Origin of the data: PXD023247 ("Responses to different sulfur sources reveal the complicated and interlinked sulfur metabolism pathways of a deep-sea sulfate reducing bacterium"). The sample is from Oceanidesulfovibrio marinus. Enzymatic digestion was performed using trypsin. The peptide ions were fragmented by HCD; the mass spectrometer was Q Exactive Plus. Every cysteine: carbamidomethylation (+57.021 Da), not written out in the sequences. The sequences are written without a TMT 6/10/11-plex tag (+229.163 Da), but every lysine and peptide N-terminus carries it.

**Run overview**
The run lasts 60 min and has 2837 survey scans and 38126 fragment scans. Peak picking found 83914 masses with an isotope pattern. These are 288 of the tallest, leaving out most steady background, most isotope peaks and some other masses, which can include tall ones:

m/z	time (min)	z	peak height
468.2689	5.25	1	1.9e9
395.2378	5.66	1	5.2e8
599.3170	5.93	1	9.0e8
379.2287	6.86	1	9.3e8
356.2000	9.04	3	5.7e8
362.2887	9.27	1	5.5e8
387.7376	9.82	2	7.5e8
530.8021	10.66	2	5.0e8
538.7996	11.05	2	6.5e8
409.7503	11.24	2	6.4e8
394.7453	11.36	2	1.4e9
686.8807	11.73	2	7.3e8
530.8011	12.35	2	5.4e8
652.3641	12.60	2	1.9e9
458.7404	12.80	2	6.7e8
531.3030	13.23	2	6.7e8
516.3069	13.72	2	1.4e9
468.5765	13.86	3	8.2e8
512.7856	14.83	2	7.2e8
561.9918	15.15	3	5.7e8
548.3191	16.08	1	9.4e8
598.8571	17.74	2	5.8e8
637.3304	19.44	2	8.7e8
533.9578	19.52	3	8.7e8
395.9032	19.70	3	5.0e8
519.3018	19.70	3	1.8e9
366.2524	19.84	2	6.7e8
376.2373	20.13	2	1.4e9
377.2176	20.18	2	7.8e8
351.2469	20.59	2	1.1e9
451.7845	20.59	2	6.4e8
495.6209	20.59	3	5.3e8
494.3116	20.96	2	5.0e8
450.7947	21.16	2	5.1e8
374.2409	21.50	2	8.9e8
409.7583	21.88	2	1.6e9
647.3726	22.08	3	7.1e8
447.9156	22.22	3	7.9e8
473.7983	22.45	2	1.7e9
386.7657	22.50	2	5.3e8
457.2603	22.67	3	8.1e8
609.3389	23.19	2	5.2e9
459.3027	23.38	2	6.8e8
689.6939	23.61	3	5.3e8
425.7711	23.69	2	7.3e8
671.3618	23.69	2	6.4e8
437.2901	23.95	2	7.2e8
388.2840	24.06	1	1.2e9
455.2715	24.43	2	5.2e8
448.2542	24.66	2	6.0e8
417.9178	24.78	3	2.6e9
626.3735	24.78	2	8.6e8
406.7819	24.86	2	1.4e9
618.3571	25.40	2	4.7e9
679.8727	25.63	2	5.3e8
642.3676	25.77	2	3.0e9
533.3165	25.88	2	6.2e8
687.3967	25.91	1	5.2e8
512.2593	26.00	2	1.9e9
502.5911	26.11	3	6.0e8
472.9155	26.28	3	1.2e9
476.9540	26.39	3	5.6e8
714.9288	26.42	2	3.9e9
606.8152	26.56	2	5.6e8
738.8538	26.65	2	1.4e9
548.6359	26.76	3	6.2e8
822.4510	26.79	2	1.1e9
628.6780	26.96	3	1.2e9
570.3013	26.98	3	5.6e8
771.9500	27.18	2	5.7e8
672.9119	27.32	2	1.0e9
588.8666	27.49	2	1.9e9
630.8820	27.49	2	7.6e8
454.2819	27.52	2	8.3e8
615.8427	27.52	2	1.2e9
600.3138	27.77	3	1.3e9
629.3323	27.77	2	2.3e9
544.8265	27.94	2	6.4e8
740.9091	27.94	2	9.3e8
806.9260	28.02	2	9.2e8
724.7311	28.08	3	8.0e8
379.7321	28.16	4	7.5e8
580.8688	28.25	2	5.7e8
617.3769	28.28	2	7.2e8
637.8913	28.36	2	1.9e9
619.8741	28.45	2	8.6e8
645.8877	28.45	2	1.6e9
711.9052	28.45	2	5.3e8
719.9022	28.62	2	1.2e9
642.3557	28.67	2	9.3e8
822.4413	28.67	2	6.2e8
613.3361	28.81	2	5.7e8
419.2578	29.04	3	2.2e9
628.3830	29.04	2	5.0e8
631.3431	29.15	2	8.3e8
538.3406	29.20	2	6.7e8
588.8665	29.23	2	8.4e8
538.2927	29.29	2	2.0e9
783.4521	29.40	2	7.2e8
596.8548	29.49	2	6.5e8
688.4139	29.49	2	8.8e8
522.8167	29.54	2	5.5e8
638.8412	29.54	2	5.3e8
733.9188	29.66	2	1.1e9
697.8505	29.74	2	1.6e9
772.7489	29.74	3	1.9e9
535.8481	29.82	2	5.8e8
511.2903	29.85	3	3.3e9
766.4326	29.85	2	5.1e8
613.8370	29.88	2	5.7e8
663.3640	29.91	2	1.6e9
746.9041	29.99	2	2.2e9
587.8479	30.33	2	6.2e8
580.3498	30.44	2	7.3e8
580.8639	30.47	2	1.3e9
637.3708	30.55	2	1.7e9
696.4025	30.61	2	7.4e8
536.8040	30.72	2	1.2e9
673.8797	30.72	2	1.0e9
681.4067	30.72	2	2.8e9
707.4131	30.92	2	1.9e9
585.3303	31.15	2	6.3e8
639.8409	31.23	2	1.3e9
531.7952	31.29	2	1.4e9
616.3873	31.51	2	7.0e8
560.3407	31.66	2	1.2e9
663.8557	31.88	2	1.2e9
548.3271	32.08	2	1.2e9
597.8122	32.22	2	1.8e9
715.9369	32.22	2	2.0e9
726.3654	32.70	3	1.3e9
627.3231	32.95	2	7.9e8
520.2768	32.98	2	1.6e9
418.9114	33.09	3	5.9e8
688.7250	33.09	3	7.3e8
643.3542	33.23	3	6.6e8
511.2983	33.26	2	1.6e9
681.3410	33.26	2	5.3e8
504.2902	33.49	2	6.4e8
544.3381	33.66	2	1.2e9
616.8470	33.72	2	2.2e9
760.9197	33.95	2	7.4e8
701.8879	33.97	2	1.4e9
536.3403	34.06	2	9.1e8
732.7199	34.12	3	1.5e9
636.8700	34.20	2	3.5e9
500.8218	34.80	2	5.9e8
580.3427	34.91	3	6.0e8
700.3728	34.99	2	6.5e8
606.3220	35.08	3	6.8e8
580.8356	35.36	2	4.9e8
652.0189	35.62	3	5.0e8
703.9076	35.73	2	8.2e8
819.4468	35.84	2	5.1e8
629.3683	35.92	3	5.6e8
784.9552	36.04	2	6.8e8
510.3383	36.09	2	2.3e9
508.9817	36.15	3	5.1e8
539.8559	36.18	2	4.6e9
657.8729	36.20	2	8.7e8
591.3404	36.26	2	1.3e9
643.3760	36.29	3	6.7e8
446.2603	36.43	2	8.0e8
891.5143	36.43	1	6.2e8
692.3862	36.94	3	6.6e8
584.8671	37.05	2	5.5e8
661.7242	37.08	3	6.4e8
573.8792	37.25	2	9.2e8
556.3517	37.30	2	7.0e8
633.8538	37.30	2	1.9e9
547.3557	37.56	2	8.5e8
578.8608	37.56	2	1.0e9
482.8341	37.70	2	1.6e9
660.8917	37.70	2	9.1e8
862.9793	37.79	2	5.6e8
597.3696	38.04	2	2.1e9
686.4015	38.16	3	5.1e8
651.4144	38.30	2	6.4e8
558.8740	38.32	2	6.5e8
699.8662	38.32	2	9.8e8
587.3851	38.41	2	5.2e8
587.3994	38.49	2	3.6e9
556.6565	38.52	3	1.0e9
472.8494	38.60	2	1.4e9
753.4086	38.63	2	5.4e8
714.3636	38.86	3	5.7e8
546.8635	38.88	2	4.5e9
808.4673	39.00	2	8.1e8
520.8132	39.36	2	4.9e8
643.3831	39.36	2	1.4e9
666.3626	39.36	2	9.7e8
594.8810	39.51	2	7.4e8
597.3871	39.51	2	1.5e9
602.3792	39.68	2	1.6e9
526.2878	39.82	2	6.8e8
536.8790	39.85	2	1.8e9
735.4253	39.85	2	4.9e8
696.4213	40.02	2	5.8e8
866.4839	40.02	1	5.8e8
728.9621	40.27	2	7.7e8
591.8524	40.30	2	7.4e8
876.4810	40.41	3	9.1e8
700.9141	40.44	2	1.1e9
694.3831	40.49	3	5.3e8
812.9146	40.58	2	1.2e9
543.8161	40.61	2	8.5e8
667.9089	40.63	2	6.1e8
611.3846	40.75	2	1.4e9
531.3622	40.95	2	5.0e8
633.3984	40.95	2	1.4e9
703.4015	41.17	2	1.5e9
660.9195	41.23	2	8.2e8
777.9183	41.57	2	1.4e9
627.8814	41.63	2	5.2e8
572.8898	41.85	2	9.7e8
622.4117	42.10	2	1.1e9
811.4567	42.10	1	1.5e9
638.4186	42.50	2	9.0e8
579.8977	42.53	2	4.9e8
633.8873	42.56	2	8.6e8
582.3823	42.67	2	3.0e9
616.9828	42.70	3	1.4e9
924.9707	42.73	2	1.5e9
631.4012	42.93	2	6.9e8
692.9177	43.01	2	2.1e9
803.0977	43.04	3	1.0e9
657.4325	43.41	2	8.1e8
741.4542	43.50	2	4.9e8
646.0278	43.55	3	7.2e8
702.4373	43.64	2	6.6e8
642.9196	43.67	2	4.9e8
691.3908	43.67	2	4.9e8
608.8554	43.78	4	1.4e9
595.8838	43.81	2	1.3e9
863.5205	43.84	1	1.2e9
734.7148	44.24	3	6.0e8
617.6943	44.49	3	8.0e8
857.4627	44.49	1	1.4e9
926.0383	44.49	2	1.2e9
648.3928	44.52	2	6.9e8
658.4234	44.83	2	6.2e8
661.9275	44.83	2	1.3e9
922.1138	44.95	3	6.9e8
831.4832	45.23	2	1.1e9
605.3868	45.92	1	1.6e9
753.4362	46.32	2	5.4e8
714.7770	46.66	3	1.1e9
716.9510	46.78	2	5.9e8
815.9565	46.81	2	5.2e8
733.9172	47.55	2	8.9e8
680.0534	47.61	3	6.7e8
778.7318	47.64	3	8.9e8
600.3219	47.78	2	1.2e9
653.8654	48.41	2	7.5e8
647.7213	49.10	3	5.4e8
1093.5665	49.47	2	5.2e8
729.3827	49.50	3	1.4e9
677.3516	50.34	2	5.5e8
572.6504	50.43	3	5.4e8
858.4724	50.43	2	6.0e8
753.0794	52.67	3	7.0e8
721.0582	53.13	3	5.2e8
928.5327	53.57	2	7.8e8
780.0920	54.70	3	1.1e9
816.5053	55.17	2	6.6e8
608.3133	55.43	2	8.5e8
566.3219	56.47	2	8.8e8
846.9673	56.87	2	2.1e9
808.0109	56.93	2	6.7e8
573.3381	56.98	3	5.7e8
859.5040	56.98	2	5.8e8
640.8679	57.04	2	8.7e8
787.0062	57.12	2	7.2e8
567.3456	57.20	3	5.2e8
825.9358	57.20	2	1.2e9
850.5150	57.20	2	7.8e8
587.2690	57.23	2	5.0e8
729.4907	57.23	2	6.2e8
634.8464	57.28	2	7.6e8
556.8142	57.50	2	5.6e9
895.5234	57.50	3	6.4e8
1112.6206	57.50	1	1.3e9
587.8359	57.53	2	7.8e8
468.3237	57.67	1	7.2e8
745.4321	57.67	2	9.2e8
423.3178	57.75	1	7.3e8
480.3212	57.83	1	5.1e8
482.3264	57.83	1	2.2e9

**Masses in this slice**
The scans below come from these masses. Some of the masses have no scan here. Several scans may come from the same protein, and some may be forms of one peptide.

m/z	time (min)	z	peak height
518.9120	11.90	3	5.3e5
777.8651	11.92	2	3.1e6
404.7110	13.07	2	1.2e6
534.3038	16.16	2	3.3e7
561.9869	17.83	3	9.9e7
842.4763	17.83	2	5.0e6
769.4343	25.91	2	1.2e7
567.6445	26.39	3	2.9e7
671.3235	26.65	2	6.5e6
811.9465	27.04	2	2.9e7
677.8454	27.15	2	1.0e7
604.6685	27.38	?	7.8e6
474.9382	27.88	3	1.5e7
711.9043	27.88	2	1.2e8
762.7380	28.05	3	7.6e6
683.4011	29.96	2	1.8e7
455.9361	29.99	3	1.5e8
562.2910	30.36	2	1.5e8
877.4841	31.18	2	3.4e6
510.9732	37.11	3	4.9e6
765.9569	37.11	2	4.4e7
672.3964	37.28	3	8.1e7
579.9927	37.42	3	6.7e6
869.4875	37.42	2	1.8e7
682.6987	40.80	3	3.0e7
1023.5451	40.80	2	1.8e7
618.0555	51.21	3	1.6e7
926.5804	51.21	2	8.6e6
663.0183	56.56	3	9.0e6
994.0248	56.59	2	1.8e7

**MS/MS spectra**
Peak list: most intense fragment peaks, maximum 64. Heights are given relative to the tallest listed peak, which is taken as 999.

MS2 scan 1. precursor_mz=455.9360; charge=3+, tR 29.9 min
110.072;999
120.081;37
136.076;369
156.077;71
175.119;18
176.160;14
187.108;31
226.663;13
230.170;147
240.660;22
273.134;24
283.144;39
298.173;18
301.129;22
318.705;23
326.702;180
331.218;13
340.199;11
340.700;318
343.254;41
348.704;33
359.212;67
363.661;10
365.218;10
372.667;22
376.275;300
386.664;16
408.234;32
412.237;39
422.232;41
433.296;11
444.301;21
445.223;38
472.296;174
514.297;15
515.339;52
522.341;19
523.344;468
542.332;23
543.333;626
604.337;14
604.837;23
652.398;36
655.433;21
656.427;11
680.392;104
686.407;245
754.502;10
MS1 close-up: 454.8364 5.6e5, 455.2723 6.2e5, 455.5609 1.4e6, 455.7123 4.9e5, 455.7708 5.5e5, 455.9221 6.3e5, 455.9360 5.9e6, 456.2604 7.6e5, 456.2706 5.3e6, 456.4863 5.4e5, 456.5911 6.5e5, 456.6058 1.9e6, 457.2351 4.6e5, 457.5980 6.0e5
Proposed peptide: ELAHYFK
Estimated confidence: firm, 99%
Competing matches: none
Protein: Putative sulfate exporter family transporter (DQK91_12760, A0A6P1ZIS2)
Peak annotations:
* 376.275 = y1
* 523.344 = y2
* 686.407 = y3
* 412.237 = y4++
* 359.212 = b1
* 472.296 = b2
* 543.333 = b3
* 680.392 = b4
* 340.700 = b4++
* 422.232 = b5++
* 331.218 = a1
* 444.301 = a2
* 515.339 = a3
* 652.398 = a4
* 273.134 = int. HY-CO
* 301.129 = int. HY
* 110.072 = imm(H)
* 120.081 = imm(F)
* 136.076 = imm(Y)
* 230.170 = cleaved tag

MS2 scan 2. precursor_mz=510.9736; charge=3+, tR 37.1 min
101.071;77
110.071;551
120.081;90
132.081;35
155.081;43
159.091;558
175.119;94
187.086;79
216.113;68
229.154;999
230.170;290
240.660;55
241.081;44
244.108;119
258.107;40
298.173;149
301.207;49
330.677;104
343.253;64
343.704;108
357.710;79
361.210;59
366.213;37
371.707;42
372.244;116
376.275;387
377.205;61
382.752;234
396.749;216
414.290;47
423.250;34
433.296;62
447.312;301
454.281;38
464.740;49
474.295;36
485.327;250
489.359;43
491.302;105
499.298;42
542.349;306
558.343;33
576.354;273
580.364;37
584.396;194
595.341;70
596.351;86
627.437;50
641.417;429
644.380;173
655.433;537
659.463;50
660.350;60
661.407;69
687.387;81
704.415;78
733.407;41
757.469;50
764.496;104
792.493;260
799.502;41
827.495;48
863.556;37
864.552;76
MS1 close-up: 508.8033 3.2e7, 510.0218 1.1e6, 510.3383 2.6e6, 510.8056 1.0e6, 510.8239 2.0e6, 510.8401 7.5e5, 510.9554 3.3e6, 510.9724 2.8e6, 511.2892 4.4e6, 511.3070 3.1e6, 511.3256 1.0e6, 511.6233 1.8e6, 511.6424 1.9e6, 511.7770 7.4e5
Proposed peptide: AAIVGWQEAK
Estimated confidence: firm, 99%
Competing matches: none
Protein: Putative sulfate exporter family transporter (DQK91_12760, A0A6P1ZIS2)
Peak annotations:
* 376.275 = y1
* 447.312 = y2
* 576.354 = y3
* 704.415 = y4
* 301.207 = b1
* 372.244 = b2
* 485.327 = b3
* 584.396 = b4
* 641.417 = b5
* 827.495 = b6
* 558.343 = y3-H2O
* 687.387 = y4-NH3
* 343.704 = y4-H2O++
* 799.502 = a6
* 101.071 = imm(Q)
* 159.091 = imm(W)
* 230.170 = cleaved tag

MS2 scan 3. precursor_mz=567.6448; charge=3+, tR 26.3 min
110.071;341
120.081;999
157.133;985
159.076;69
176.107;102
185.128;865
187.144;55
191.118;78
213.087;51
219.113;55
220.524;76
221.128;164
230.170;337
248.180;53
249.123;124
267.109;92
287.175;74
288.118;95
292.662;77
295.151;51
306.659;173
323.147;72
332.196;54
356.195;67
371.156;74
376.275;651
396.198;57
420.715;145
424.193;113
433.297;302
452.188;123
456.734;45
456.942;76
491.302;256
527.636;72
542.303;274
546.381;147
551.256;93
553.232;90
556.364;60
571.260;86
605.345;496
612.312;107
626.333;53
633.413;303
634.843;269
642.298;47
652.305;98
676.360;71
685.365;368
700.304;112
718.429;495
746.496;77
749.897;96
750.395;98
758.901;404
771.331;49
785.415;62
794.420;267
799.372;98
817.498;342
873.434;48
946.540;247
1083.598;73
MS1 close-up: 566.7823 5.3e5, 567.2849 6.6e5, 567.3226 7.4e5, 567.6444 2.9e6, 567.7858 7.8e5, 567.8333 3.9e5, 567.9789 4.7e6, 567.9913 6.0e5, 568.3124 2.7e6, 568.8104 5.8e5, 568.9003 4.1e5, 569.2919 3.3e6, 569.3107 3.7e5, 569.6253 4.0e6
Proposed peptide: no reliable match

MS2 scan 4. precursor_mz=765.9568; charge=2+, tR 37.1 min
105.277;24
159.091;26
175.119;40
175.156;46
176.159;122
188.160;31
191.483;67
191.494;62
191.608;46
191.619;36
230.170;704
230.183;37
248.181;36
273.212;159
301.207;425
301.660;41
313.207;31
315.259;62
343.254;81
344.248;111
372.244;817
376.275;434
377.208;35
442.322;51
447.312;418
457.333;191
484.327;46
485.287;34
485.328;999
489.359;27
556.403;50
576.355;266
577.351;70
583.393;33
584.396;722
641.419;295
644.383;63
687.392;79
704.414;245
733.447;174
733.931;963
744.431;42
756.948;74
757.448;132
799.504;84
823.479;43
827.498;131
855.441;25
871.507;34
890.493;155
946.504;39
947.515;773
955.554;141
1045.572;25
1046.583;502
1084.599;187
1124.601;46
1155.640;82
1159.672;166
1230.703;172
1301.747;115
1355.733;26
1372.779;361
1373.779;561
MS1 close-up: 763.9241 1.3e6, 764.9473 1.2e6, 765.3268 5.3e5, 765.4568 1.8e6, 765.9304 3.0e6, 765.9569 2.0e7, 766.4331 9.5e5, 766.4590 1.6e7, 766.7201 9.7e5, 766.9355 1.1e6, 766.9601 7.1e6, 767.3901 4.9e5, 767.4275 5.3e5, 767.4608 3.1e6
Same neutral mass as scan 2, in a different charge state and at about the same time. The peaks in common include scan 2's b3, b4, b5, b6, y1, y2, y3 and y4.
Proposed peptide: AAIVGWQEAK
Estimated confidence: firm, 99%
Competing matches: none
Protein: Putative sulfate exporter family transporter (DQK91_12760, A0A6P1ZIS2)
Peak annotations:
* 376.275 = y1
* 447.312 = y2
* 576.355 = y3
* 704.414 = y4
* 890.493 = y5
* 947.515 = y6
* 1046.583 = y7
* 1159.672 = y8
* 1230.703 = y9
* 301.207 = b1
* 372.244 = b2
* 485.328 = b3
* 584.396 = b4
* 641.419 = b5
* 827.498 = b6
* 955.554 = b7
* 1084.599 = b8
* 1155.640 = b9
* 687.392 = y4-NH3
* 273.212 = a1
* 344.248 = a2
* 457.333 = a3
* 556.403 = a4
* 799.504 = a6
* 756.948 = precursor-H2O++
* 757.448 = precursor-NH3++
* 159.091 = imm(W)
* 230.170 = cleaved tag

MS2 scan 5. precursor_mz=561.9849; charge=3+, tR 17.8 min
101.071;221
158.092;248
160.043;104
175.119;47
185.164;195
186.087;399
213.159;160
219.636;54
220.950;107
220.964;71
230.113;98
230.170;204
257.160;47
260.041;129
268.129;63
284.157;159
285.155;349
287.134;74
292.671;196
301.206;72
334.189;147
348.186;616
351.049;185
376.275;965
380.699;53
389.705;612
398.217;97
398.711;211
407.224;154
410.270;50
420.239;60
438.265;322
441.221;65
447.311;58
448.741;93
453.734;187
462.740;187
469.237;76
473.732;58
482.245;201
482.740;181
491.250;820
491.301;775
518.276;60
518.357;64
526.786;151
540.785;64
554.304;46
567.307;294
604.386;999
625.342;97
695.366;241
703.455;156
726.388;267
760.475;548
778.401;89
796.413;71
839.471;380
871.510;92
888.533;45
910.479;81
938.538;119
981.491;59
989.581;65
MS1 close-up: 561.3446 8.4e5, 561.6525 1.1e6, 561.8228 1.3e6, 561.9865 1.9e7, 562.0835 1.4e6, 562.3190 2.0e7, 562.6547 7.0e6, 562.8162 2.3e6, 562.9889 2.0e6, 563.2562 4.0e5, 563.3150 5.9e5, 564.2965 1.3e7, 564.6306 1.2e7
Proposed peptide: AHEQTQGVLDK
Estimated confidence: firm, 99%
Competing matches: none
Protein: Winged helix-turn-helix domain-containing protein (E8L03_01885, A0ABX6NAY9)
Peak annotations:
* 376.275 = y1
* 491.301 = y2
* 604.386 = y3
* 703.455 = y4
* 760.475 = y5
* 888.533 = y6
* 989.581 = y7
* 301.206 = b1
* 438.265 = b2
* 219.636 = b2++
* 567.307 = b3
* 284.157 = b3++
* 695.366 = b4
* 348.186 = b4++
* 796.413 = b5
* 398.711 = b5++
* 462.740 = b6++
* 981.491 = b7
* 491.250 = b7++
* 540.785 = b8++
* 871.510 = y6-NH3
* 778.401 = b5-H2O
* 389.705 = b5-H2O++
* 453.734 = b6-H2O++
* 482.245 = b7-H2O++
* 482.740 = b7-NH3++
* 410.270 = a2
* 158.092 = int. QG-CO
* 185.164 = int. VL-CO
* 186.087 = int. QG
* 213.159 = int. VL
* 230.113 = int. QT
* 285.155 = int. QGV
* 287.134 = int. TQG
* 101.071 = imm(Q)
* 230.170 = cleaved tag

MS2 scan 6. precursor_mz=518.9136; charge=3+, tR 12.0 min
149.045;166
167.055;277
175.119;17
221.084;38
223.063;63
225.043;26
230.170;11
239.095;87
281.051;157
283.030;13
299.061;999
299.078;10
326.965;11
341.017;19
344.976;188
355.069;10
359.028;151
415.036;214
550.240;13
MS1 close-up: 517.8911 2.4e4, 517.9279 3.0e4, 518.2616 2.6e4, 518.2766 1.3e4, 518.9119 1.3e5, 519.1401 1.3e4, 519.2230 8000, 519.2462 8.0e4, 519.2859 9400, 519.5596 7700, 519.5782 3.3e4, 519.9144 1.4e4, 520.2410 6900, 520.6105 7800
Proposed peptide: N(+0.98)TGQTCICTNR
Estimated confidence: speculative, 30%
Competing matches: NTGQ(+0.98)TCICTNR - speculative, 10%
The fragments leave the site open.
Protein: NAD-dependent succinate-semialdehyde dehydrogenase (E8L03_07105, A0ABX6NEH9), if the peptide is right
Peak annotations, assuming the first:
* 175.119 = y1
* 550.240 = y4
* 230.170 = cleaved tag

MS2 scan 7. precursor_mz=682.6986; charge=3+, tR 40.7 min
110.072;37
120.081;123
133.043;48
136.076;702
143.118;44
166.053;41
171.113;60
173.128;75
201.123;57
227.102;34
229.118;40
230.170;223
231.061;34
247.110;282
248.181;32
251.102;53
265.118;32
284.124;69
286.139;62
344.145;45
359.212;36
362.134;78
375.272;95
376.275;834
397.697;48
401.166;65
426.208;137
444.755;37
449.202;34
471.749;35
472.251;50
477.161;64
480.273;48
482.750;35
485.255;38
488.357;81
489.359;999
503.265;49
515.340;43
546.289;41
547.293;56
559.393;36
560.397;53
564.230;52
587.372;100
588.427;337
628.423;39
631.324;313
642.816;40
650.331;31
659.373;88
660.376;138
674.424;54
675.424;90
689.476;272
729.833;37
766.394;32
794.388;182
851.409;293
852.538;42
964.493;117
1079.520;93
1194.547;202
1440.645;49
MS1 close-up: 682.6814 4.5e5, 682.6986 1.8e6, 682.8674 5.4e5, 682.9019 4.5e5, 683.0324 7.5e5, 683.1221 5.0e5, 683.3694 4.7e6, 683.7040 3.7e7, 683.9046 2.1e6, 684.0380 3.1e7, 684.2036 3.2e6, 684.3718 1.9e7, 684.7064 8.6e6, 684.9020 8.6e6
Proposed peptide: EGSQYGLDDYTVLK
Estimated confidence: firm, 99%
Competing matches: none
Protein: NAD-dependent succinate-semialdehyde dehydrogenase (E8L03_07105, A0ABX6NEH9)
Peak annotations:
* 376.275 = y1
* 489.359 = y2
* 588.427 = y3
* 689.476 = y4
* 852.538 = y5
* 359.212 = b1
* 503.265 = b3
* 631.324 = b4
* 794.388 = b5
* 851.409 = b6
* 964.493 = b7
* 1079.520 = b8
* 1194.547 = b9
* 485.255 = b3-H2O
* 1440.645 = b11-H2O
* 766.394 = a5
* 143.118 = int. GL-CO
* 171.113 = int. GL
* 173.128 = int. TV-CO
* 201.123 = int. TV
* 229.118 = int. LD
* 231.061 = int. DD
* 265.118 = int. YT
* 286.139 = int. GLD
* 344.145 = int. LDD
* 401.166 = int. GLDD
* 449.202 = int. YGLD
* 136.076 = imm(Y)
* 230.170 = cleaved tag

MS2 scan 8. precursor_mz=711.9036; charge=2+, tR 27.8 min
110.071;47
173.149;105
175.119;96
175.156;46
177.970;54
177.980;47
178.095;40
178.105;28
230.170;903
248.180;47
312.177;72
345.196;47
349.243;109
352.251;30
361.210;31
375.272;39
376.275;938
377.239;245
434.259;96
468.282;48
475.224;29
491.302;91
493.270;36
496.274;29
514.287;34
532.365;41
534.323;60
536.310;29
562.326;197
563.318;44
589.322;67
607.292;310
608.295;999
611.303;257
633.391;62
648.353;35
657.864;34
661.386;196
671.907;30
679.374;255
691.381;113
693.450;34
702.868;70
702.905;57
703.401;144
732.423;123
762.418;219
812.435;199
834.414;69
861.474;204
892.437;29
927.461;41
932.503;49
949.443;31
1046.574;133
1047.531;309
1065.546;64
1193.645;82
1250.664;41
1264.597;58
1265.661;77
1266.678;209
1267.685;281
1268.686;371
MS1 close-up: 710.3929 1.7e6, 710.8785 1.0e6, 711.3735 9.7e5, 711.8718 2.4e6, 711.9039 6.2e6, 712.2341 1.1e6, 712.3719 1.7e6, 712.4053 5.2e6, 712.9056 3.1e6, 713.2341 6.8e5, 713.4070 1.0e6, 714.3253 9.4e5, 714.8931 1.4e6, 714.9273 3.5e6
Proposed peptide: FGQVAEADK
Estimated confidence: firm, 99%
Competing matches: none
Protein: Winged helix-turn-helix domain-containing protein (E8L03_01885, A0ABX6NAY9)
Peak annotations:
* 376.275 = y1
* 491.302 = y2
* 691.381 = y4
* 762.418 = y5
* 1046.574 = y8
* 377.239 = b1
* 434.259 = b2
* 661.386 = b4
* 732.423 = b5
* 861.474 = b6
* 932.503 = b7
* 1047.531 = b8
* 349.243 = a1
* 534.323 = a3
* 633.391 = a4
* 230.170 = cleaved tag

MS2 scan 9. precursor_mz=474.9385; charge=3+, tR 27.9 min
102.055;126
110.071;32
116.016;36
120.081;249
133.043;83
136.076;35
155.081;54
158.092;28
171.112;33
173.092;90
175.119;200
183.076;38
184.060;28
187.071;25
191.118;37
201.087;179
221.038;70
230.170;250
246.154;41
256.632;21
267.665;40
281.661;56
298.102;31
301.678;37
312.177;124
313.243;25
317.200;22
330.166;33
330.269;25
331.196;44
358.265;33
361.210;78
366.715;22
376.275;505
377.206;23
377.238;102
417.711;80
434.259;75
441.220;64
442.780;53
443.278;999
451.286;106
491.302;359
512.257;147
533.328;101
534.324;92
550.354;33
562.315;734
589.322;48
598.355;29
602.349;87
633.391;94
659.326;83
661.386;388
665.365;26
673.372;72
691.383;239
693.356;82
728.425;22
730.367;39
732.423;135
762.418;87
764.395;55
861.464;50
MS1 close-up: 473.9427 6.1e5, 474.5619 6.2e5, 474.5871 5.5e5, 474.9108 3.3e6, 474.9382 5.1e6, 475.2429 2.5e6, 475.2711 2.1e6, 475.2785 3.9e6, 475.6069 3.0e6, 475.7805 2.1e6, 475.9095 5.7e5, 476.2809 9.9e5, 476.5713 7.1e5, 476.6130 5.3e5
The same neutral mass as scan 8, in a different charge state and at about the same time. The peaks in common include scan 8's b2, b4, b5, b6, y1, y2, y4 and y5.
Proposed peptide: FGQVAEADK
Estimated confidence: firm, 99%
Competing matches: none
Protein: Winged helix-turn-helix domain-containing protein (E8L03_01885, A0ABX6NAY9)
Peak annotations:
* 376.275 = y1
* 491.302 = y2
* 246.154 = y2++
* 691.383 = y4
* 762.418 = y5
* 377.238 = b1
* 434.259 = b2
* 562.315 = b3
* 661.386 = b4
* 732.423 = b5
* 861.464 = b6
* 358.265 = y1-H2O
* 673.372 = y4-H2O
* 534.324 = a3
* 633.391 = a4
* 171.112 = int. VA
* 173.092 = int. AE-CO
* 183.076 = int. AE-H2O
* 187.071 = int. AD
* 201.087 = int. AE
* 102.055 = imm(E)
* 120.081 = imm(F)
* 230.170 = cleaved tag
Probable second peptide in the scan: FVGCAFAEHR (3+, m/z 474.91): y1 175.119, y2 312.177, y3 441.220, y4 512.257, b3 533.328, y5 659.326, b4 693.356, y6 730.367, b5 764.395

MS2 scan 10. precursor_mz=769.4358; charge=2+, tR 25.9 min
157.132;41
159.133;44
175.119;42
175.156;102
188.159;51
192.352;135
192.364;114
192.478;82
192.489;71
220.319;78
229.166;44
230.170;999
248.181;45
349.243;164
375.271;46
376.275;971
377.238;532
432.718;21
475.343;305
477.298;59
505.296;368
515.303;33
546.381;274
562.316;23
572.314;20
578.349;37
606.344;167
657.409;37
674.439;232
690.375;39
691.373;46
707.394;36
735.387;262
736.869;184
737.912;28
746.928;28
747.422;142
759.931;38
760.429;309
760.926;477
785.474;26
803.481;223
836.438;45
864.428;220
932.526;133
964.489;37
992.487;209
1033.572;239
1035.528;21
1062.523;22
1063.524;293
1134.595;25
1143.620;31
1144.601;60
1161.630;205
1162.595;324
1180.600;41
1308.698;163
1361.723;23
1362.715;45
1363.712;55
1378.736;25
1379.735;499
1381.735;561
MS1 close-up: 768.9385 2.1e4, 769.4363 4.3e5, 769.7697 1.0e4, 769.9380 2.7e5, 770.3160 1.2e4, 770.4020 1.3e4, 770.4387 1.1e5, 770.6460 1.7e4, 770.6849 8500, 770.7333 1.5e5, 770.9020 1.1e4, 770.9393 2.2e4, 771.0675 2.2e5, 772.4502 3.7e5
Proposed peptide: FQTEEQAVK
Estimated confidence: firm, 99%
Competing matches: none
Protein: NAD-dependent succinate-semialdehyde dehydrogenase (E8L03_07105, A0ABX6NEH9)
Peak annotations:
* 376.275 = y1
* 475.343 = y2
* 546.381 = y3
* 674.439 = y4
* 803.481 = y5
* 932.526 = y6
* 1033.572 = y7
* 1161.630 = y8
* 377.238 = b1
* 505.296 = b2
* 606.344 = b3
* 735.387 = b4
* 864.428 = b5
* 992.487 = b6
* 1063.524 = b7
* 1162.595 = b8
* 657.409 = y4-NH3
* 785.474 = y5-H2O
* 1143.620 = y8-H2O
* 572.314 = y8-H2O++
* 349.243 = a1
* 477.298 = a2
* 578.349 = a3
* 707.394 = a4
* 836.438 = a5
* 964.489 = a6
* 1035.528 = a7
* 1134.595 = a8
* 760.429 = precursor-H2O++
* 760.926 = precursor-NH3++
* 230.170 = cleaved tag

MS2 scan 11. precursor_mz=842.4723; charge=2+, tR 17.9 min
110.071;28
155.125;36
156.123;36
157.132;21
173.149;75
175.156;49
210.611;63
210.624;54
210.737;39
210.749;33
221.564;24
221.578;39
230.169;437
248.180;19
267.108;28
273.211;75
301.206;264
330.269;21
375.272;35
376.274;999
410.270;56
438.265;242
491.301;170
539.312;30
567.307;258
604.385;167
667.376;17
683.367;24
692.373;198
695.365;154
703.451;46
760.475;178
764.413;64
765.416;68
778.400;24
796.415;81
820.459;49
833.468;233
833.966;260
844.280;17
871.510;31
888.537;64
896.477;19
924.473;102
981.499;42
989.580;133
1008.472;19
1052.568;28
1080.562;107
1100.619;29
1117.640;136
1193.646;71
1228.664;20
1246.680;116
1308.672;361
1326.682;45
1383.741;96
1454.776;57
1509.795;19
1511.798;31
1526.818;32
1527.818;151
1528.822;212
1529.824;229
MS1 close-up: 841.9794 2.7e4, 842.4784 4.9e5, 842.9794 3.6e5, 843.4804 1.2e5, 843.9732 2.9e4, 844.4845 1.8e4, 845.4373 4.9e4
Same neutral mass as scan 5, at another charge and at about the same time. Shared peaks include that scan's b7, y1, y2, y3, y4, y5, y6 and y7.
Proposed peptide: AHEQTQGVLDK
Estimated confidence: firm, 99%
Competing matches: none
Protein: Winged helix-turn-helix domain-containing protein (E8L03_01885, A0ABX6NAY9)
Peak annotations:
* 376.274 = y1
* 491.301 = y2
* 604.385 = y3
* 703.451 = y4
* 760.475 = y5
* 888.537 = y6
* 989.580 = y7
* 1117.640 = y8
* 1246.680 = y9
* 1383.741 = y10
* 692.373 = y10++
* 301.206 = b1
* 438.265 = b2
* 567.307 = b3
* 695.365 = b4
* 796.415 = b5
* 924.473 = b6
* 981.499 = b7
* 1080.562 = b8
* 1193.646 = b9
* 1308.672 = b10
* 871.510 = y6-NH3
* 1100.619 = y8-NH3
* 1228.664 = y9-H2O
* 683.367 = y10-H2O++
* 778.400 = b5-H2O
* 273.211 = a1
* 410.270 = a2
* 539.312 = a3
* 896.477 = a6
* 1052.568 = a8
* 833.468 = precursor-H2O++
* 833.966 = precursor-NH3++
* 267.108 = int. HE
* 110.071 = imm(H)
* 230.169 = cleaved tag

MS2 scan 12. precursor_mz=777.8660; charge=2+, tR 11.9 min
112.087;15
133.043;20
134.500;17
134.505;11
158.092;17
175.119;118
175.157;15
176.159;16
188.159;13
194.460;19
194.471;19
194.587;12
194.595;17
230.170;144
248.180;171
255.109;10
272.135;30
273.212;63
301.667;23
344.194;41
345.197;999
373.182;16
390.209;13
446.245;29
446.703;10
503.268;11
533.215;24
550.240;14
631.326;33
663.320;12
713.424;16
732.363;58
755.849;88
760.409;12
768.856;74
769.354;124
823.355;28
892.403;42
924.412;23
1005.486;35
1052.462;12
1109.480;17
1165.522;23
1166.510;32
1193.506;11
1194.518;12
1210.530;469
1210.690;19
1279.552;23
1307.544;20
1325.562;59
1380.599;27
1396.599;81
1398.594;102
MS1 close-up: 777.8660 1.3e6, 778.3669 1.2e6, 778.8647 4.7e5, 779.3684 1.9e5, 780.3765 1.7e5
Proposed peptide: N(+0.98)TGQTCICTNR
Estimated confidence: firm, 99%
Competing matches: none
Protein: NAD-dependent succinate-semialdehyde dehydrogenase (E8L03_07105, A0ABX6NEH9)
Peak annotations:
* 175.119 = y1
* 390.209 = y3
* 550.240 = y4
* 663.320 = y5
* 823.355 = y6
* 1052.462 = y8
* 1109.480 = y9
* 1210.530 = y10
* 345.197 = b1
* 446.245 = b2
* 503.268 = b3
* 631.326 = b4
* 892.403 = b6
* 1005.486 = b7
* 1165.522 = b8
* 1380.599 = b10
* 158.092 = y1-NH3
* 272.135 = y2-NH3
* 373.182 = y3-NH3
* 533.215 = y4-NH3
* 1193.506 = y10-NH3
* 768.856 = precursor-H2O++
* 769.354 = precursor-NH3++
* 112.087 = imm(R-NH3)
* 133.043 = imm(C(cam))
* 230.170 = cleaved tag
* 1194.518 = y10-NH3 13C

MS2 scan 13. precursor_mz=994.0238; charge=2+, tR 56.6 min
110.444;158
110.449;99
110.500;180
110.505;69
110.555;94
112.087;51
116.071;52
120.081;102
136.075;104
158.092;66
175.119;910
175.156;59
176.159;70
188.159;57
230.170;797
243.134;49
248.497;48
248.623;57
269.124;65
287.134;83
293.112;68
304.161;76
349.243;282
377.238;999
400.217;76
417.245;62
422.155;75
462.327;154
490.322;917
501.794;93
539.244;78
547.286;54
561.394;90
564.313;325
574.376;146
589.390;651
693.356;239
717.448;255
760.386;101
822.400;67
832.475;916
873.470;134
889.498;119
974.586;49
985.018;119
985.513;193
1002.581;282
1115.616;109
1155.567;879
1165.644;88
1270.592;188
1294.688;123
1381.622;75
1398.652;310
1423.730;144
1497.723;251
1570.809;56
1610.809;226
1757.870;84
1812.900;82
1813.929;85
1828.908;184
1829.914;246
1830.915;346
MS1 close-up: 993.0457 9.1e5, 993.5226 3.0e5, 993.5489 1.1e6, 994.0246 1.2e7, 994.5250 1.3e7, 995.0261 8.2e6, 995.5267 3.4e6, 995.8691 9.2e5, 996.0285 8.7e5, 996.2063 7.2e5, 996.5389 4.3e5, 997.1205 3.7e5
Proposed peptide: FLVQDGIYEEFLER
Estimated confidence: firm, 99%
Competing matches: none
Protein: NAD-dependent succinate-semialdehyde dehydrogenase (E8L03_07105, A0ABX6NEH9)
Peak annotations:
* 175.119 = y1
* 304.161 = y2
* 417.245 = y3
* 564.313 = y4
* 693.356 = y5
* 822.400 = y6
* 1155.567 = y9
* 1270.592 = y10
* 1398.652 = y11
* 1497.723 = y12
* 1610.809 = y13
* 377.238 = b1
* 490.322 = b2
* 589.390 = b3
* 717.448 = b4
* 832.475 = b5
* 889.498 = b6
* 1002.581 = b7
* 1165.644 = b8
* 1294.688 = b9
* 1423.730 = b10
* 1570.809 = b11
* 158.092 = y1-NH3
* 287.134 = y2-NH3
* 400.217 = y3-NH3
* 547.286 = y4-NH3
* 1381.622 = y11-NH3
* 349.243 = a1
* 462.327 = a2
* 561.394 = a3
* 974.586 = a7
* 985.018 = precursor-H2O++
* 985.513 = precursor-NH3++
* 243.134 = int. LE
* 293.112 = int. YE
* 422.155 = int. YEE
* 112.087 = imm(R-NH3)
* 120.081 = imm(F)
* 136.075 = imm(Y)
* 230.170 = cleaved tag

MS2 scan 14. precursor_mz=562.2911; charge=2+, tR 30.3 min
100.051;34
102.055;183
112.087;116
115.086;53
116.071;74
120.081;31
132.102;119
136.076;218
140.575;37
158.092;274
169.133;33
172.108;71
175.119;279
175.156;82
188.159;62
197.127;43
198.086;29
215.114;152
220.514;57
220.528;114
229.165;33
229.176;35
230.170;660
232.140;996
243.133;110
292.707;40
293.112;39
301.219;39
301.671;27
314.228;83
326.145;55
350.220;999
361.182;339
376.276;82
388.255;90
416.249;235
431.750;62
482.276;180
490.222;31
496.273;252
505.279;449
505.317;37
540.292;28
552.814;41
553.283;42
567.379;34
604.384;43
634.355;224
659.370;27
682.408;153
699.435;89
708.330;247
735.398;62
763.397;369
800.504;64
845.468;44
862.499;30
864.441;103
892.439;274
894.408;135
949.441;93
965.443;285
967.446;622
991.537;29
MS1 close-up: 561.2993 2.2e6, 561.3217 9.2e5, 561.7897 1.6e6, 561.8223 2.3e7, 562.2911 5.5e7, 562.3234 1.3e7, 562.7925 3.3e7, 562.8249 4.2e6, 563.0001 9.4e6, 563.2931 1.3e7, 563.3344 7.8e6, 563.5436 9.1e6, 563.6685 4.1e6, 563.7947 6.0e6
Proposed peptide: WFAEEGR
Estimated confidence: firm, 98%
Competing matches: none
Protein: NAD-dependent succinate-semialdehyde dehydrogenase (E8L03_07105, A0ABX6NEH9)
Peak annotations:
* 175.119 = y1
* 232.140 = y2
* 361.182 = y3
* 490.222 = y4
* 708.330 = y6
* 416.249 = b1
* 634.355 = b3
* 763.397 = b4
* 892.439 = b5
* 158.092 = y1-NH3
* 215.114 = y2-NH3
* 388.255 = a1
* 735.398 = a4
* 864.441 = a5
* 553.283 = precursor-H2O++
* 102.055 = imm(E)
* 112.087 = imm(R-NH3)
* 120.081 = imm(F)
* 230.170 = cleaved tag

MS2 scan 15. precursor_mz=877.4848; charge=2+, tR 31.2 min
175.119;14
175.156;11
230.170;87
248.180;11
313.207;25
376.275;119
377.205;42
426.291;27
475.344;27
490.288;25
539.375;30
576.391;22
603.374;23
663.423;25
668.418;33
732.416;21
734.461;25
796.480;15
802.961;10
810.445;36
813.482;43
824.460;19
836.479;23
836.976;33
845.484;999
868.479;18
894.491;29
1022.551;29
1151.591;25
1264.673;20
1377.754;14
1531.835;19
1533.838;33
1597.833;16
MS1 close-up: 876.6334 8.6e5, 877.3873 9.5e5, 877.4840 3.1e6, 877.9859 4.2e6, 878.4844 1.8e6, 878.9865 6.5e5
Proposed peptide: M(+15.99)LLEQCASTVK
Estimated confidence: firm, 99%
Competing matches: none
Protein: NAD-dependent succinate-semialdehyde dehydrogenase (E8L03_07105, A0ABX6NEH9)
Peak annotations:
* 376.275 = y1
* 475.344 = y2
* 576.391 = y3
* 663.423 = y4
* 734.461 = y5
* 894.491 = y6
* 1022.551 = y7
* 1151.591 = y8
* 1264.673 = y9
* 1377.754 = y10
* 377.205 = b1
* 490.288 = b2
* 603.374 = b3
* 732.416 = b4
* 426.291 = b2-CH4SO
* 539.375 = b3-CH4SO
* 668.418 = b4-CH4SO
* 796.480 = b5-CH4SO
* 845.484 = precursor-CH4SO++
* 868.479 = precursor-H2O++
* 230.170 = cleaved tag

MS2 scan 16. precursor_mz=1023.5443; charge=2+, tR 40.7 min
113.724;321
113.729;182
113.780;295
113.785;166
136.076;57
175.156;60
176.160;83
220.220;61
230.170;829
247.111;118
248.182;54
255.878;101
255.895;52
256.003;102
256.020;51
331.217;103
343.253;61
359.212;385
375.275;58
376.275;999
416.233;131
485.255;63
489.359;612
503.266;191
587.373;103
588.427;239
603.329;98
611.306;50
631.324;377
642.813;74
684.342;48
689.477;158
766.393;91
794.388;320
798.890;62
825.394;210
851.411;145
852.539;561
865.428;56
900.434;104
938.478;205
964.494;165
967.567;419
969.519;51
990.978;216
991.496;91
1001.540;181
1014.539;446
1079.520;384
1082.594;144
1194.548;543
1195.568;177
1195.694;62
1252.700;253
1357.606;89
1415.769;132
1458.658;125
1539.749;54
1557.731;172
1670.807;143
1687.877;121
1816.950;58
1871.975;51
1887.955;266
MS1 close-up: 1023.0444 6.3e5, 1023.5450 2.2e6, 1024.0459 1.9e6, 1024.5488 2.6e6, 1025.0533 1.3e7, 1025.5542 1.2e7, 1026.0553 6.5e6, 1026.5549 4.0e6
Same neutral mass as scan 7, in a different charge state and at about the same time. Recurring here: that scan's b7, b8, b9, y1, y2, y3, y4 and y5.
Proposed peptide: EGSQYGLDDYTVLK
Estimated confidence: firm, 99%
Competing matches: none
Protein: NAD-dependent succinate-semialdehyde dehydrogenase (E8L03_07105, A0ABX6NEH9)
Peak annotations:
* 376.275 = y1
* 489.359 = y2
* 588.427 = y3
* 689.477 = y4
* 852.539 = y5
* 967.567 = y6
* 1082.594 = y7
* 1252.700 = y9
* 1415.769 = y10
* 1687.877 = y13
* 359.212 = b1
* 416.233 = b2
* 503.266 = b3
* 631.324 = b4
* 794.388 = b5
* 851.411 = b6
* 964.494 = b7
* 1079.520 = b8
* 1194.548 = b9
* 1357.606 = b10
* 1458.658 = b11
* 1557.731 = b12
* 1670.807 = b13
* 485.255 = b3-H2O
* 331.217 = a1
* 603.329 = a4
* 766.393 = a5
* 1014.539 = precursor-H2O++
* 136.076 = imm(Y)
* 230.170 = cleaved tag

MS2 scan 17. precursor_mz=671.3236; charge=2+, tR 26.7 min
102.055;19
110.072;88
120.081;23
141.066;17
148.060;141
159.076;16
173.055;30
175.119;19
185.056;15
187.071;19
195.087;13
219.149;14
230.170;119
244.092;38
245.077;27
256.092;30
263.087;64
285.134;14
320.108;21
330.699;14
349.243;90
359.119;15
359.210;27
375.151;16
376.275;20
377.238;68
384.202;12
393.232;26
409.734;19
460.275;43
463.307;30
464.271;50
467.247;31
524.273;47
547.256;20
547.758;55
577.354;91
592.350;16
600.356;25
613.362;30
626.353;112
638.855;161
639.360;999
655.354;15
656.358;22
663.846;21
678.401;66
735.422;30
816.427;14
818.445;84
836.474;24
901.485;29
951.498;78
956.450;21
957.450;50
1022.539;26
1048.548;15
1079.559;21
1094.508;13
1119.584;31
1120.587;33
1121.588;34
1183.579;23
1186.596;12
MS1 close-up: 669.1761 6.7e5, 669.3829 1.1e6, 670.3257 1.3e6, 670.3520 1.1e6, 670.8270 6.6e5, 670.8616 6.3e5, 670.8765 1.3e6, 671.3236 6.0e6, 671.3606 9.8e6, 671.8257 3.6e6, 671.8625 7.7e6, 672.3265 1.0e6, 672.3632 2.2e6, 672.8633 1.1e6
Proposed peptide: YALTGTDAGDE
Estimated confidence: firm, 99%
Competing matches: none
Protein: Winged helix-turn-helix domain-containing protein (E8L03_01885, A0ABX6NAY9)
Peak annotations:
* 148.060 = y1
* 263.087 = y2
* 320.108 = y3
* 393.232 = b1
* 464.271 = b2
* 577.354 = b3
* 678.401 = b4
* 735.422 = b5
* 836.474 = b6
* 951.498 = b7
* 1022.539 = b8
* 1079.559 = b9
* 245.077 = y2-H2O
* 244.092 = int. DAG
* 359.119 = int. DAGD
* 375.151 = int. TGTD
* 102.055 = imm(E)
* 230.170 = cleaved tag

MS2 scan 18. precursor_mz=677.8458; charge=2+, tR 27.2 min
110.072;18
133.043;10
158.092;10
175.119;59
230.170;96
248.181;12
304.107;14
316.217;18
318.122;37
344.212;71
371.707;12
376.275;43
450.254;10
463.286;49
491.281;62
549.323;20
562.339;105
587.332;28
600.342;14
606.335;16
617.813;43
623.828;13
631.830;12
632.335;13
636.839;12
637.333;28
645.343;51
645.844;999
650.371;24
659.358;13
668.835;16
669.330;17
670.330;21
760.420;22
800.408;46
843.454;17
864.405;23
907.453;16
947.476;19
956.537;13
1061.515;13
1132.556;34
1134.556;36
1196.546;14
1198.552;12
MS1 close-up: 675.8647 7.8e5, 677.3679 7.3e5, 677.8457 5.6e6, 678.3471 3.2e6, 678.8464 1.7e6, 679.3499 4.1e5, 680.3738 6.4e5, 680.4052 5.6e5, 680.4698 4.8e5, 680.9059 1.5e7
Proposed peptide: NFPTAM(+15.99)ICR
Estimated confidence: firm, 99%
Competing matches: none
Protein: NAD-dependent succinate-semialdehyde dehydrogenase (E8L03_07105, A0ABX6NEH9)
Peak annotations:
* 175.119 = y1
* 864.405 = y7
* 344.212 = b1
* 491.281 = b2
* 760.420 = b5
* 907.453 = b6
* 158.092 = y1-NH3
* 318.122 = y2-NH3
* 800.408 = y7-CH4SO
* 947.476 = y8-CH4SO
* 843.454 = b6-CH4SO
* 956.537 = b7-CH4SO
* 316.217 = a1
* 463.286 = a2
* 645.844 = precursor-CH4SO++
* 668.835 = precursor-H2O++
* 669.330 = precursor-NH3++
* 133.043 = imm(C(cam))
* 230.170 = cleaved tag

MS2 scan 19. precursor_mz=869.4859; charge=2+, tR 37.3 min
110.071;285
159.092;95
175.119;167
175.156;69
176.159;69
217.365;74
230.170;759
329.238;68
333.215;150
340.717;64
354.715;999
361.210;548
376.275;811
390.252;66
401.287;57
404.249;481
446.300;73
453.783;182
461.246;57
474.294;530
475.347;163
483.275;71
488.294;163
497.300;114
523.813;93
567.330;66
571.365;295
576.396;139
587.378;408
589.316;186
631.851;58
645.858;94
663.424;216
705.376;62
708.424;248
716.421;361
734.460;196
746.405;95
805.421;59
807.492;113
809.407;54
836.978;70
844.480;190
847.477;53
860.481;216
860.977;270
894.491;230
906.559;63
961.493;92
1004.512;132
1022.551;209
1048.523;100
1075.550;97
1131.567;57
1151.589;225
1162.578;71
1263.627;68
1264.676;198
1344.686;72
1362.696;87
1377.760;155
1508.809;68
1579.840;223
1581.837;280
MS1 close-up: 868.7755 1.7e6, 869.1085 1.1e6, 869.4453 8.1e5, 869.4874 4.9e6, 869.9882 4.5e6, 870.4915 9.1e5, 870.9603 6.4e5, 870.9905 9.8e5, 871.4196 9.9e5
Against scan 15, the neutral mass is about 16.00 Da lighter. Recurring here: that scan's y3, y4, y5, y6, y7, y8, y9 and y10. Moved by the same mass: that scan's b1 to 361.210, b2 to 474.294, b3 to 587.378, b4 to 716.421.
Proposed peptide: MLLEQCASTVK
Estimated confidence: firm, 99%
Competing matches: none
Protein: NAD-dependent succinate-semialdehyde dehydrogenase (E8L03_07105, A0ABX6NEH9)
Peak annotations:
* 376.275 = y1
* 475.347 = y2
* 576.396 = y3
* 663.424 = y4
* 734.460 = y5
* 894.491 = y6
* 1022.551 = y7
* 1151.589 = y8
* 1264.676 = y9
* 1377.760 = y10
* 361.210 = b1
* 474.294 = b2
* 587.378 = b3
* 716.421 = b4
* 844.480 = b5
* 1004.512 = b6
* 1075.550 = b7
* 1162.578 = b8
* 1263.627 = b9
* 1362.696 = b10
* 1344.686 = b10-H2O
* 333.215 = a1
* 446.300 = a2
* 860.481 = precursor-H2O++
* 860.977 = precursor-NH3++
* 230.170 = cleaved tag

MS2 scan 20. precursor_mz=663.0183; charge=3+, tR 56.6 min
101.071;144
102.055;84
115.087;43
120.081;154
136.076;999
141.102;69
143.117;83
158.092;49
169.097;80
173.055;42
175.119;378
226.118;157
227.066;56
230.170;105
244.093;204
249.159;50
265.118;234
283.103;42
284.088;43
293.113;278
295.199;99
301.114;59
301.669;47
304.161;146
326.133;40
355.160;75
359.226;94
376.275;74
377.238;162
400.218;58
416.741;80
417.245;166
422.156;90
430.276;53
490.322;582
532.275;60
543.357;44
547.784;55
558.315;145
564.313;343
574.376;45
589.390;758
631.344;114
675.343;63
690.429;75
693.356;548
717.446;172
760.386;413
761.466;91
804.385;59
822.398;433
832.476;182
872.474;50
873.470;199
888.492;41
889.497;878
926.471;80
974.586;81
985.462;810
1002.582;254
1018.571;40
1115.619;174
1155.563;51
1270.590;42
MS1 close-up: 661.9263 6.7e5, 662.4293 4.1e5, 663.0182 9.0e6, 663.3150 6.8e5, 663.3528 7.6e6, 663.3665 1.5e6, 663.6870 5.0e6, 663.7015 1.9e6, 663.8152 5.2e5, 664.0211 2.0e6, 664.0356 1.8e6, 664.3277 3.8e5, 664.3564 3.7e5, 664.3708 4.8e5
Same neutral mass as scan 13, at another charge and at about the same time. The peaks in common include scan 13's y1, y2, y3, y4, y5, y6, y9 and y10.
Proposed peptide: FLVQDGIYEEFLER
Estimated confidence: firm, 99%
Competing matches: none
Protein: NAD-dependent succinate-semialdehyde dehydrogenase (E8L03_07105, A0ABX6NEH9)
Peak annotations:
* 175.119 = y1
* 304.161 = y2
* 417.245 = y3
* 564.313 = y4
* 693.356 = y5
* 822.398 = y6
* 985.462 = y7
* 1155.563 = y9
* 1270.590 = y10
* 377.238 = b1
* 490.322 = b2
* 589.390 = b3
* 717.446 = b4
* 832.476 = b5
* 889.497 = b6
* 1002.582 = b7
* 158.092 = y1-NH3
* 400.218 = y3-NH3
* 675.343 = y5-H2O
* 804.385 = y6-H2O
* 872.474 = b6-NH3
* 974.586 = a7
* 173.055 = int. DG
* 244.093 = int. QD
* 265.118 = int. YE-CO
* 293.113 = int. YE
* 301.114 = int. QDG
* 422.156 = int. YEE
* 101.071 = imm(Q)
* 102.055 = imm(E)
* 120.081 = imm(F)
* 136.076 = imm(Y)
* 230.170 = cleaved tag

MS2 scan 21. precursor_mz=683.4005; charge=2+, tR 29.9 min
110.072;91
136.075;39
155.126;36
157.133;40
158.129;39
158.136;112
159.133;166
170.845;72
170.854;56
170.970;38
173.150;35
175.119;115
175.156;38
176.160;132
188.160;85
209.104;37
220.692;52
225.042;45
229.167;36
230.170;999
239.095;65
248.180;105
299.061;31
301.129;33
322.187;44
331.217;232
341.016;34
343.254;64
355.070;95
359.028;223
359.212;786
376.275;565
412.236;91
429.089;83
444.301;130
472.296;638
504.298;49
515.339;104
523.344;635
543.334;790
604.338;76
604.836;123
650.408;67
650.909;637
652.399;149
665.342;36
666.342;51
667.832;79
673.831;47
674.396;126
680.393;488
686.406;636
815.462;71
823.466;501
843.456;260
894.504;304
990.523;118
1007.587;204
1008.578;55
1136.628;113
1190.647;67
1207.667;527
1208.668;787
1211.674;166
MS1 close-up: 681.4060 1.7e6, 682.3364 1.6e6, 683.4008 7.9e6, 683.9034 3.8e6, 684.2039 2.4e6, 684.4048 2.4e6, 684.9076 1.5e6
Same neutral mass as scan 1, at another charge and at about the same time. Recurring here: scan 1's b1, b2, b3, b4, y1, y2, y3 and y4++.
Proposed peptide: ELAHYFK
Estimated confidence: firm, 99%
Competing matches: none
Protein: Putative sulfate exporter family transporter (DQK91_12760, A0A6P1ZIS2)
Peak annotations:
* 376.275 = y1
* 523.344 = y2
* 686.406 = y3
* 823.466 = y4
* 412.236 = y4++
* 894.504 = y5
* 1007.587 = y6
* 504.298 = y6++
* 359.212 = b1
* 472.296 = b2
* 543.334 = b3
* 680.393 = b4
* 843.456 = b5
* 990.523 = b6
* 331.217 = a1
* 444.301 = a2
* 515.339 = a3
* 652.399 = a4
* 815.462 = a5
* 674.396 = precursor-H2O++
* 209.104 = int. AH
* 301.129 = int. HY
* 322.187 = int. LAH
* 110.072 = imm(H)
* 136.075 = imm(Y)
* 230.170 = cleaved tag

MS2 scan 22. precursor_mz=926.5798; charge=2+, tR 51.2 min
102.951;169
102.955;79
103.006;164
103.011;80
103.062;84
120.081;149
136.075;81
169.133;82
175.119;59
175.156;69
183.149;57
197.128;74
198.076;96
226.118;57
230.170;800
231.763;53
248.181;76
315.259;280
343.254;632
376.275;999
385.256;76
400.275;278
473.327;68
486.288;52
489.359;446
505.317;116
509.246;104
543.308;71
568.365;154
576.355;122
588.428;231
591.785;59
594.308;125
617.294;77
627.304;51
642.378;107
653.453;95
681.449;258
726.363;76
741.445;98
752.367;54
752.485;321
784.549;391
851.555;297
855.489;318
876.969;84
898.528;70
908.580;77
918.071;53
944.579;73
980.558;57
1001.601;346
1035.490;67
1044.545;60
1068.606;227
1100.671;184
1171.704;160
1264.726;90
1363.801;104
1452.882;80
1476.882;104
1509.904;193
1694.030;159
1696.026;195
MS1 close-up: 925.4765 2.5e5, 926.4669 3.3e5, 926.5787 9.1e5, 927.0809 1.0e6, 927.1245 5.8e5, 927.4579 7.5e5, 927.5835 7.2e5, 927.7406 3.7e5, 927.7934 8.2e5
Proposed peptide: IGPALAVGCPVVIK
Estimated confidence: firm, 99%
Competing matches: none
Protein: NAD-dependent succinate-semialdehyde dehydrogenase (E8L03_07105, A0ABX6NEH9)
Peak annotations:
* 376.275 = y1
* 489.359 = y2
* 588.428 = y3
* 784.549 = y5
* 944.579 = y6
* 1001.601 = y7
* 1100.671 = y8
* 1171.704 = y9
* 1452.882 = y12
* 1509.904 = y13
* 343.254 = b1
* 400.275 = b2
* 568.365 = b4
* 681.449 = b5
* 752.485 = b6
* 851.555 = b7
* 908.580 = b8
* 1068.606 = b9
* 1264.726 = b11
* 1363.801 = b12
* 1476.882 = b13
* 315.259 = a1
* 653.453 = a5
* 918.071 = precursor-NH3++
* 169.133 = int. PV-CO
* 197.128 = int. PV
* 226.118 = int. GPA
* 230.170 = cleaved tag

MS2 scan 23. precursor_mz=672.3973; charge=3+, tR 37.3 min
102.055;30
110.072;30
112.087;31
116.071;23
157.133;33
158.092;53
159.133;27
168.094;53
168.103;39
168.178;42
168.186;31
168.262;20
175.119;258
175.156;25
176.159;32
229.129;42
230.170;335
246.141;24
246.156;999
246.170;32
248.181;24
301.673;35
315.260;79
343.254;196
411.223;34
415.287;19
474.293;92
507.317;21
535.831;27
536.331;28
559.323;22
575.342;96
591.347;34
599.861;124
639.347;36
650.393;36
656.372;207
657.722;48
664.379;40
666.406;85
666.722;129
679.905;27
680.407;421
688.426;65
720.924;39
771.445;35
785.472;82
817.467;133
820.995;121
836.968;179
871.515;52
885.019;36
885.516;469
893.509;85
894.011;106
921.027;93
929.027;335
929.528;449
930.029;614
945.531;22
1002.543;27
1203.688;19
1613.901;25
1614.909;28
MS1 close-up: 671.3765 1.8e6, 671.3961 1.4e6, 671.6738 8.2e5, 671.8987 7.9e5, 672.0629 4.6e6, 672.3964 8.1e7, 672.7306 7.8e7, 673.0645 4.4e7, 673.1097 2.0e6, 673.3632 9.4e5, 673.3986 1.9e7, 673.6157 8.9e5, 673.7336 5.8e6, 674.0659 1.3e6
Proposed peptide: LMTLEQGKPLAEAR
Estimated confidence: firm, 99%
Competing matches: none
Protein: NAD-dependent succinate-semialdehyde dehydrogenase (E8L03_07105, A0ABX6NEH9)
Peak annotations:
* 175.119 = y1
* 246.156 = y2
* 559.323 = y5
* 656.372 = y6
* 507.317 = y7++
* 535.831 = y8++
* 599.861 = y9++
* 664.379 = y10++
* 720.924 = y11++
* 771.445 = y12++
* 836.968 = y13++
* 343.254 = b1
* 474.293 = b2
* 575.342 = b3
* 688.426 = b4
* 817.467 = b5
* 945.531 = b6
* 1002.543 = b7
* 680.407 = b8++
* 785.472 = b10++
* 820.995 = b11++
* 885.516 = b12++
* 921.027 = b13++
* 158.092 = y1-NH3
* 229.129 = y2-NH3
* 639.347 = y6-NH3
* 591.347 = y9-NH3++
* 315.260 = a1
* 666.722 = precursor-NH3+++
* 411.223 = int. PLAE
* 415.287 = int. GK
* 102.055 = imm(E)
* 112.087 = imm(R-NH3)
* 230.170 = cleaved tag
* 536.331 = y8++ 13C

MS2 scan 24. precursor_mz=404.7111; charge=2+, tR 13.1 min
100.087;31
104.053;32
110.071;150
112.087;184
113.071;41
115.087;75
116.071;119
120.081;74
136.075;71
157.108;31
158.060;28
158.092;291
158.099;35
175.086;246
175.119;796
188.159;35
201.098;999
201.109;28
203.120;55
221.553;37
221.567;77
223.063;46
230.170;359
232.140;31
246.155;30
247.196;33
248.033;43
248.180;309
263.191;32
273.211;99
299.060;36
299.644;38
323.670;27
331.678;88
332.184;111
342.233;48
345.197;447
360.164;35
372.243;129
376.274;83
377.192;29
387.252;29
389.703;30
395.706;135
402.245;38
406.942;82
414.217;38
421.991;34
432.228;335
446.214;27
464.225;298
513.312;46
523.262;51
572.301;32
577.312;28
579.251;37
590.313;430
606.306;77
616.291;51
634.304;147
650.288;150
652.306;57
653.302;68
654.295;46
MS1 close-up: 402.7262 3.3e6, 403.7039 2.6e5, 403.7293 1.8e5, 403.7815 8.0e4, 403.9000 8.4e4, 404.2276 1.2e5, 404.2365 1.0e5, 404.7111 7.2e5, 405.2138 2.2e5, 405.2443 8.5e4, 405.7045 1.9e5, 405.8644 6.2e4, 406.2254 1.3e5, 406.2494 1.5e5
Proposed peptide: unknown

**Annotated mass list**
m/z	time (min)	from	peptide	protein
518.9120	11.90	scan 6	N(+0.98)TGQTCICTNR (only a guess)	NAD-dependent succinate-semialdehyde dehydrogenase (A0ABX6NEH9), if the peptide is right
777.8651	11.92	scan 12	N(+0.98)TGQTCICTNR	NAD-dependent succinate-semialdehyde dehydrogenase (A0ABX6NEH9)
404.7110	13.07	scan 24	no label	-
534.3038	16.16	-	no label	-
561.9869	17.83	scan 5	AHEQTQGVLDK	Winged helix-turn-helix domain-containing protein (A0ABX6NAY9)
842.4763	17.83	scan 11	AHEQTQGVLDK	Winged helix-turn-helix domain-containing protein (A0ABX6NAY9)
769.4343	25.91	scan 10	FQTEEQAVK	NAD-dependent succinate-semialdehyde dehydrogenase (A0ABX6NEH9)
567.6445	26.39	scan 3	no label	-
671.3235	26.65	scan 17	YALTGTDAGDE	Winged helix-turn-helix domain-containing protein (A0ABX6NAY9)
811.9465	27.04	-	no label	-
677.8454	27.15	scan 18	NFPTAM(+15.99)ICR	NAD-dependent succinate-semialdehyde dehydrogenase (A0ABX6NEH9)
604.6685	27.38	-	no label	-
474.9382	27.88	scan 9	FGQVAEADK	Winged helix-turn-helix domain-containing protein (A0ABX6NAY9)
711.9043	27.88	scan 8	FGQVAEADK	Winged helix-turn-helix domain-containing protein (A0ABX6NAY9)
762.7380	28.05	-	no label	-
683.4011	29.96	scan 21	ELAHYFK	Putative sulfate exporter family transporter (A0A6P1ZIS2)
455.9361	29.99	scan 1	ELAHYFK	Putative sulfate exporter family transporter (A0A6P1ZIS2)
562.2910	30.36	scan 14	WFAEEGR	NAD-dependent succinate-semialdehyde dehydrogenase (A0ABX6NEH9)
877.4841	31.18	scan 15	M(+15.99)LLEQCASTVK	NAD-dependent succinate-semialdehyde dehydrogenase (A0ABX6NEH9)
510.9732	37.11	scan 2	AAIVGWQEAK	Putative sulfate exporter family transporter (A0A6P1ZIS2)
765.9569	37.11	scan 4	AAIVGWQEAK	Putative sulfate exporter family transporter (A0A6P1ZIS2)
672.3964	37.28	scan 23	LMTLEQGKPLAEAR	NAD-dependent succinate-semialdehyde dehydrogenase (A0ABX6NEH9)
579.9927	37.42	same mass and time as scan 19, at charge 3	MLLEQCASTVK	NAD-dependent succinate-semialdehyde dehydrogenase (A0ABX6NEH9)
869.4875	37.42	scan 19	MLLEQCASTVK	NAD-dependent succinate-semialdehyde dehydrogenase (A0ABX6NEH9)
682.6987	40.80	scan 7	EGSQYGLDDYTVLK	NAD-dependent succinate-semialdehyde dehydrogenase (A0ABX6NEH9)
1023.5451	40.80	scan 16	EGSQYGLDDYTVLK	NAD-dependent succinate-semialdehyde dehydrogenase (A0ABX6NEH9)
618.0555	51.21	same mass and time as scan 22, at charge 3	IGPALAVGCPVVIK	NAD-dependent succinate-semialdehyde dehydrogenase (A0ABX6NEH9)
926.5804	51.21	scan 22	IGPALAVGCPVVIK	NAD-dependent succinate-semialdehyde dehydrogenase (A0ABX6NEH9)
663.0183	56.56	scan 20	FLVQDGIYEEFLER	NAD-dependent succinate-semialdehyde dehydrogenase (A0ABX6NEH9)
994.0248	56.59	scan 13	FLVQDGIYEEFLER	NAD-dependent succinate-semialdehyde dehydrogenase (A0ABX6NEH9)

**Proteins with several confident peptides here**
- Scans 1, 2, 4 and 21: 2 peptides of Putative sulfate exporter family transporter (DQK91_12760, A0A6P1ZIS2). These scans cover residues 147-156 and 512-518 of its 556 residues.
- Scans 5, 8, 9, 11 and 17: 3 peptides of Winged helix-turn-helix domain-containing protein (E8L03_01885, A0ABX6NAY9). These scans cover residues 2-12, 78-86 and 93-103 of its 103 residues.
- Scans 7, 10, 12, 13, 14, 15, 16, 18, 19, 20, 22 and 23: 9 peptides of NAD-dependent succinate-semialdehyde dehydrogenase (E8L03_07105, A0ABX6NEH9). These scans cover residues 93-106, 118-124, 157-165, 167-180, 240-250, 284-308, 397-405 and 463-476 of its 485 residues. Scan 6 may belong here too.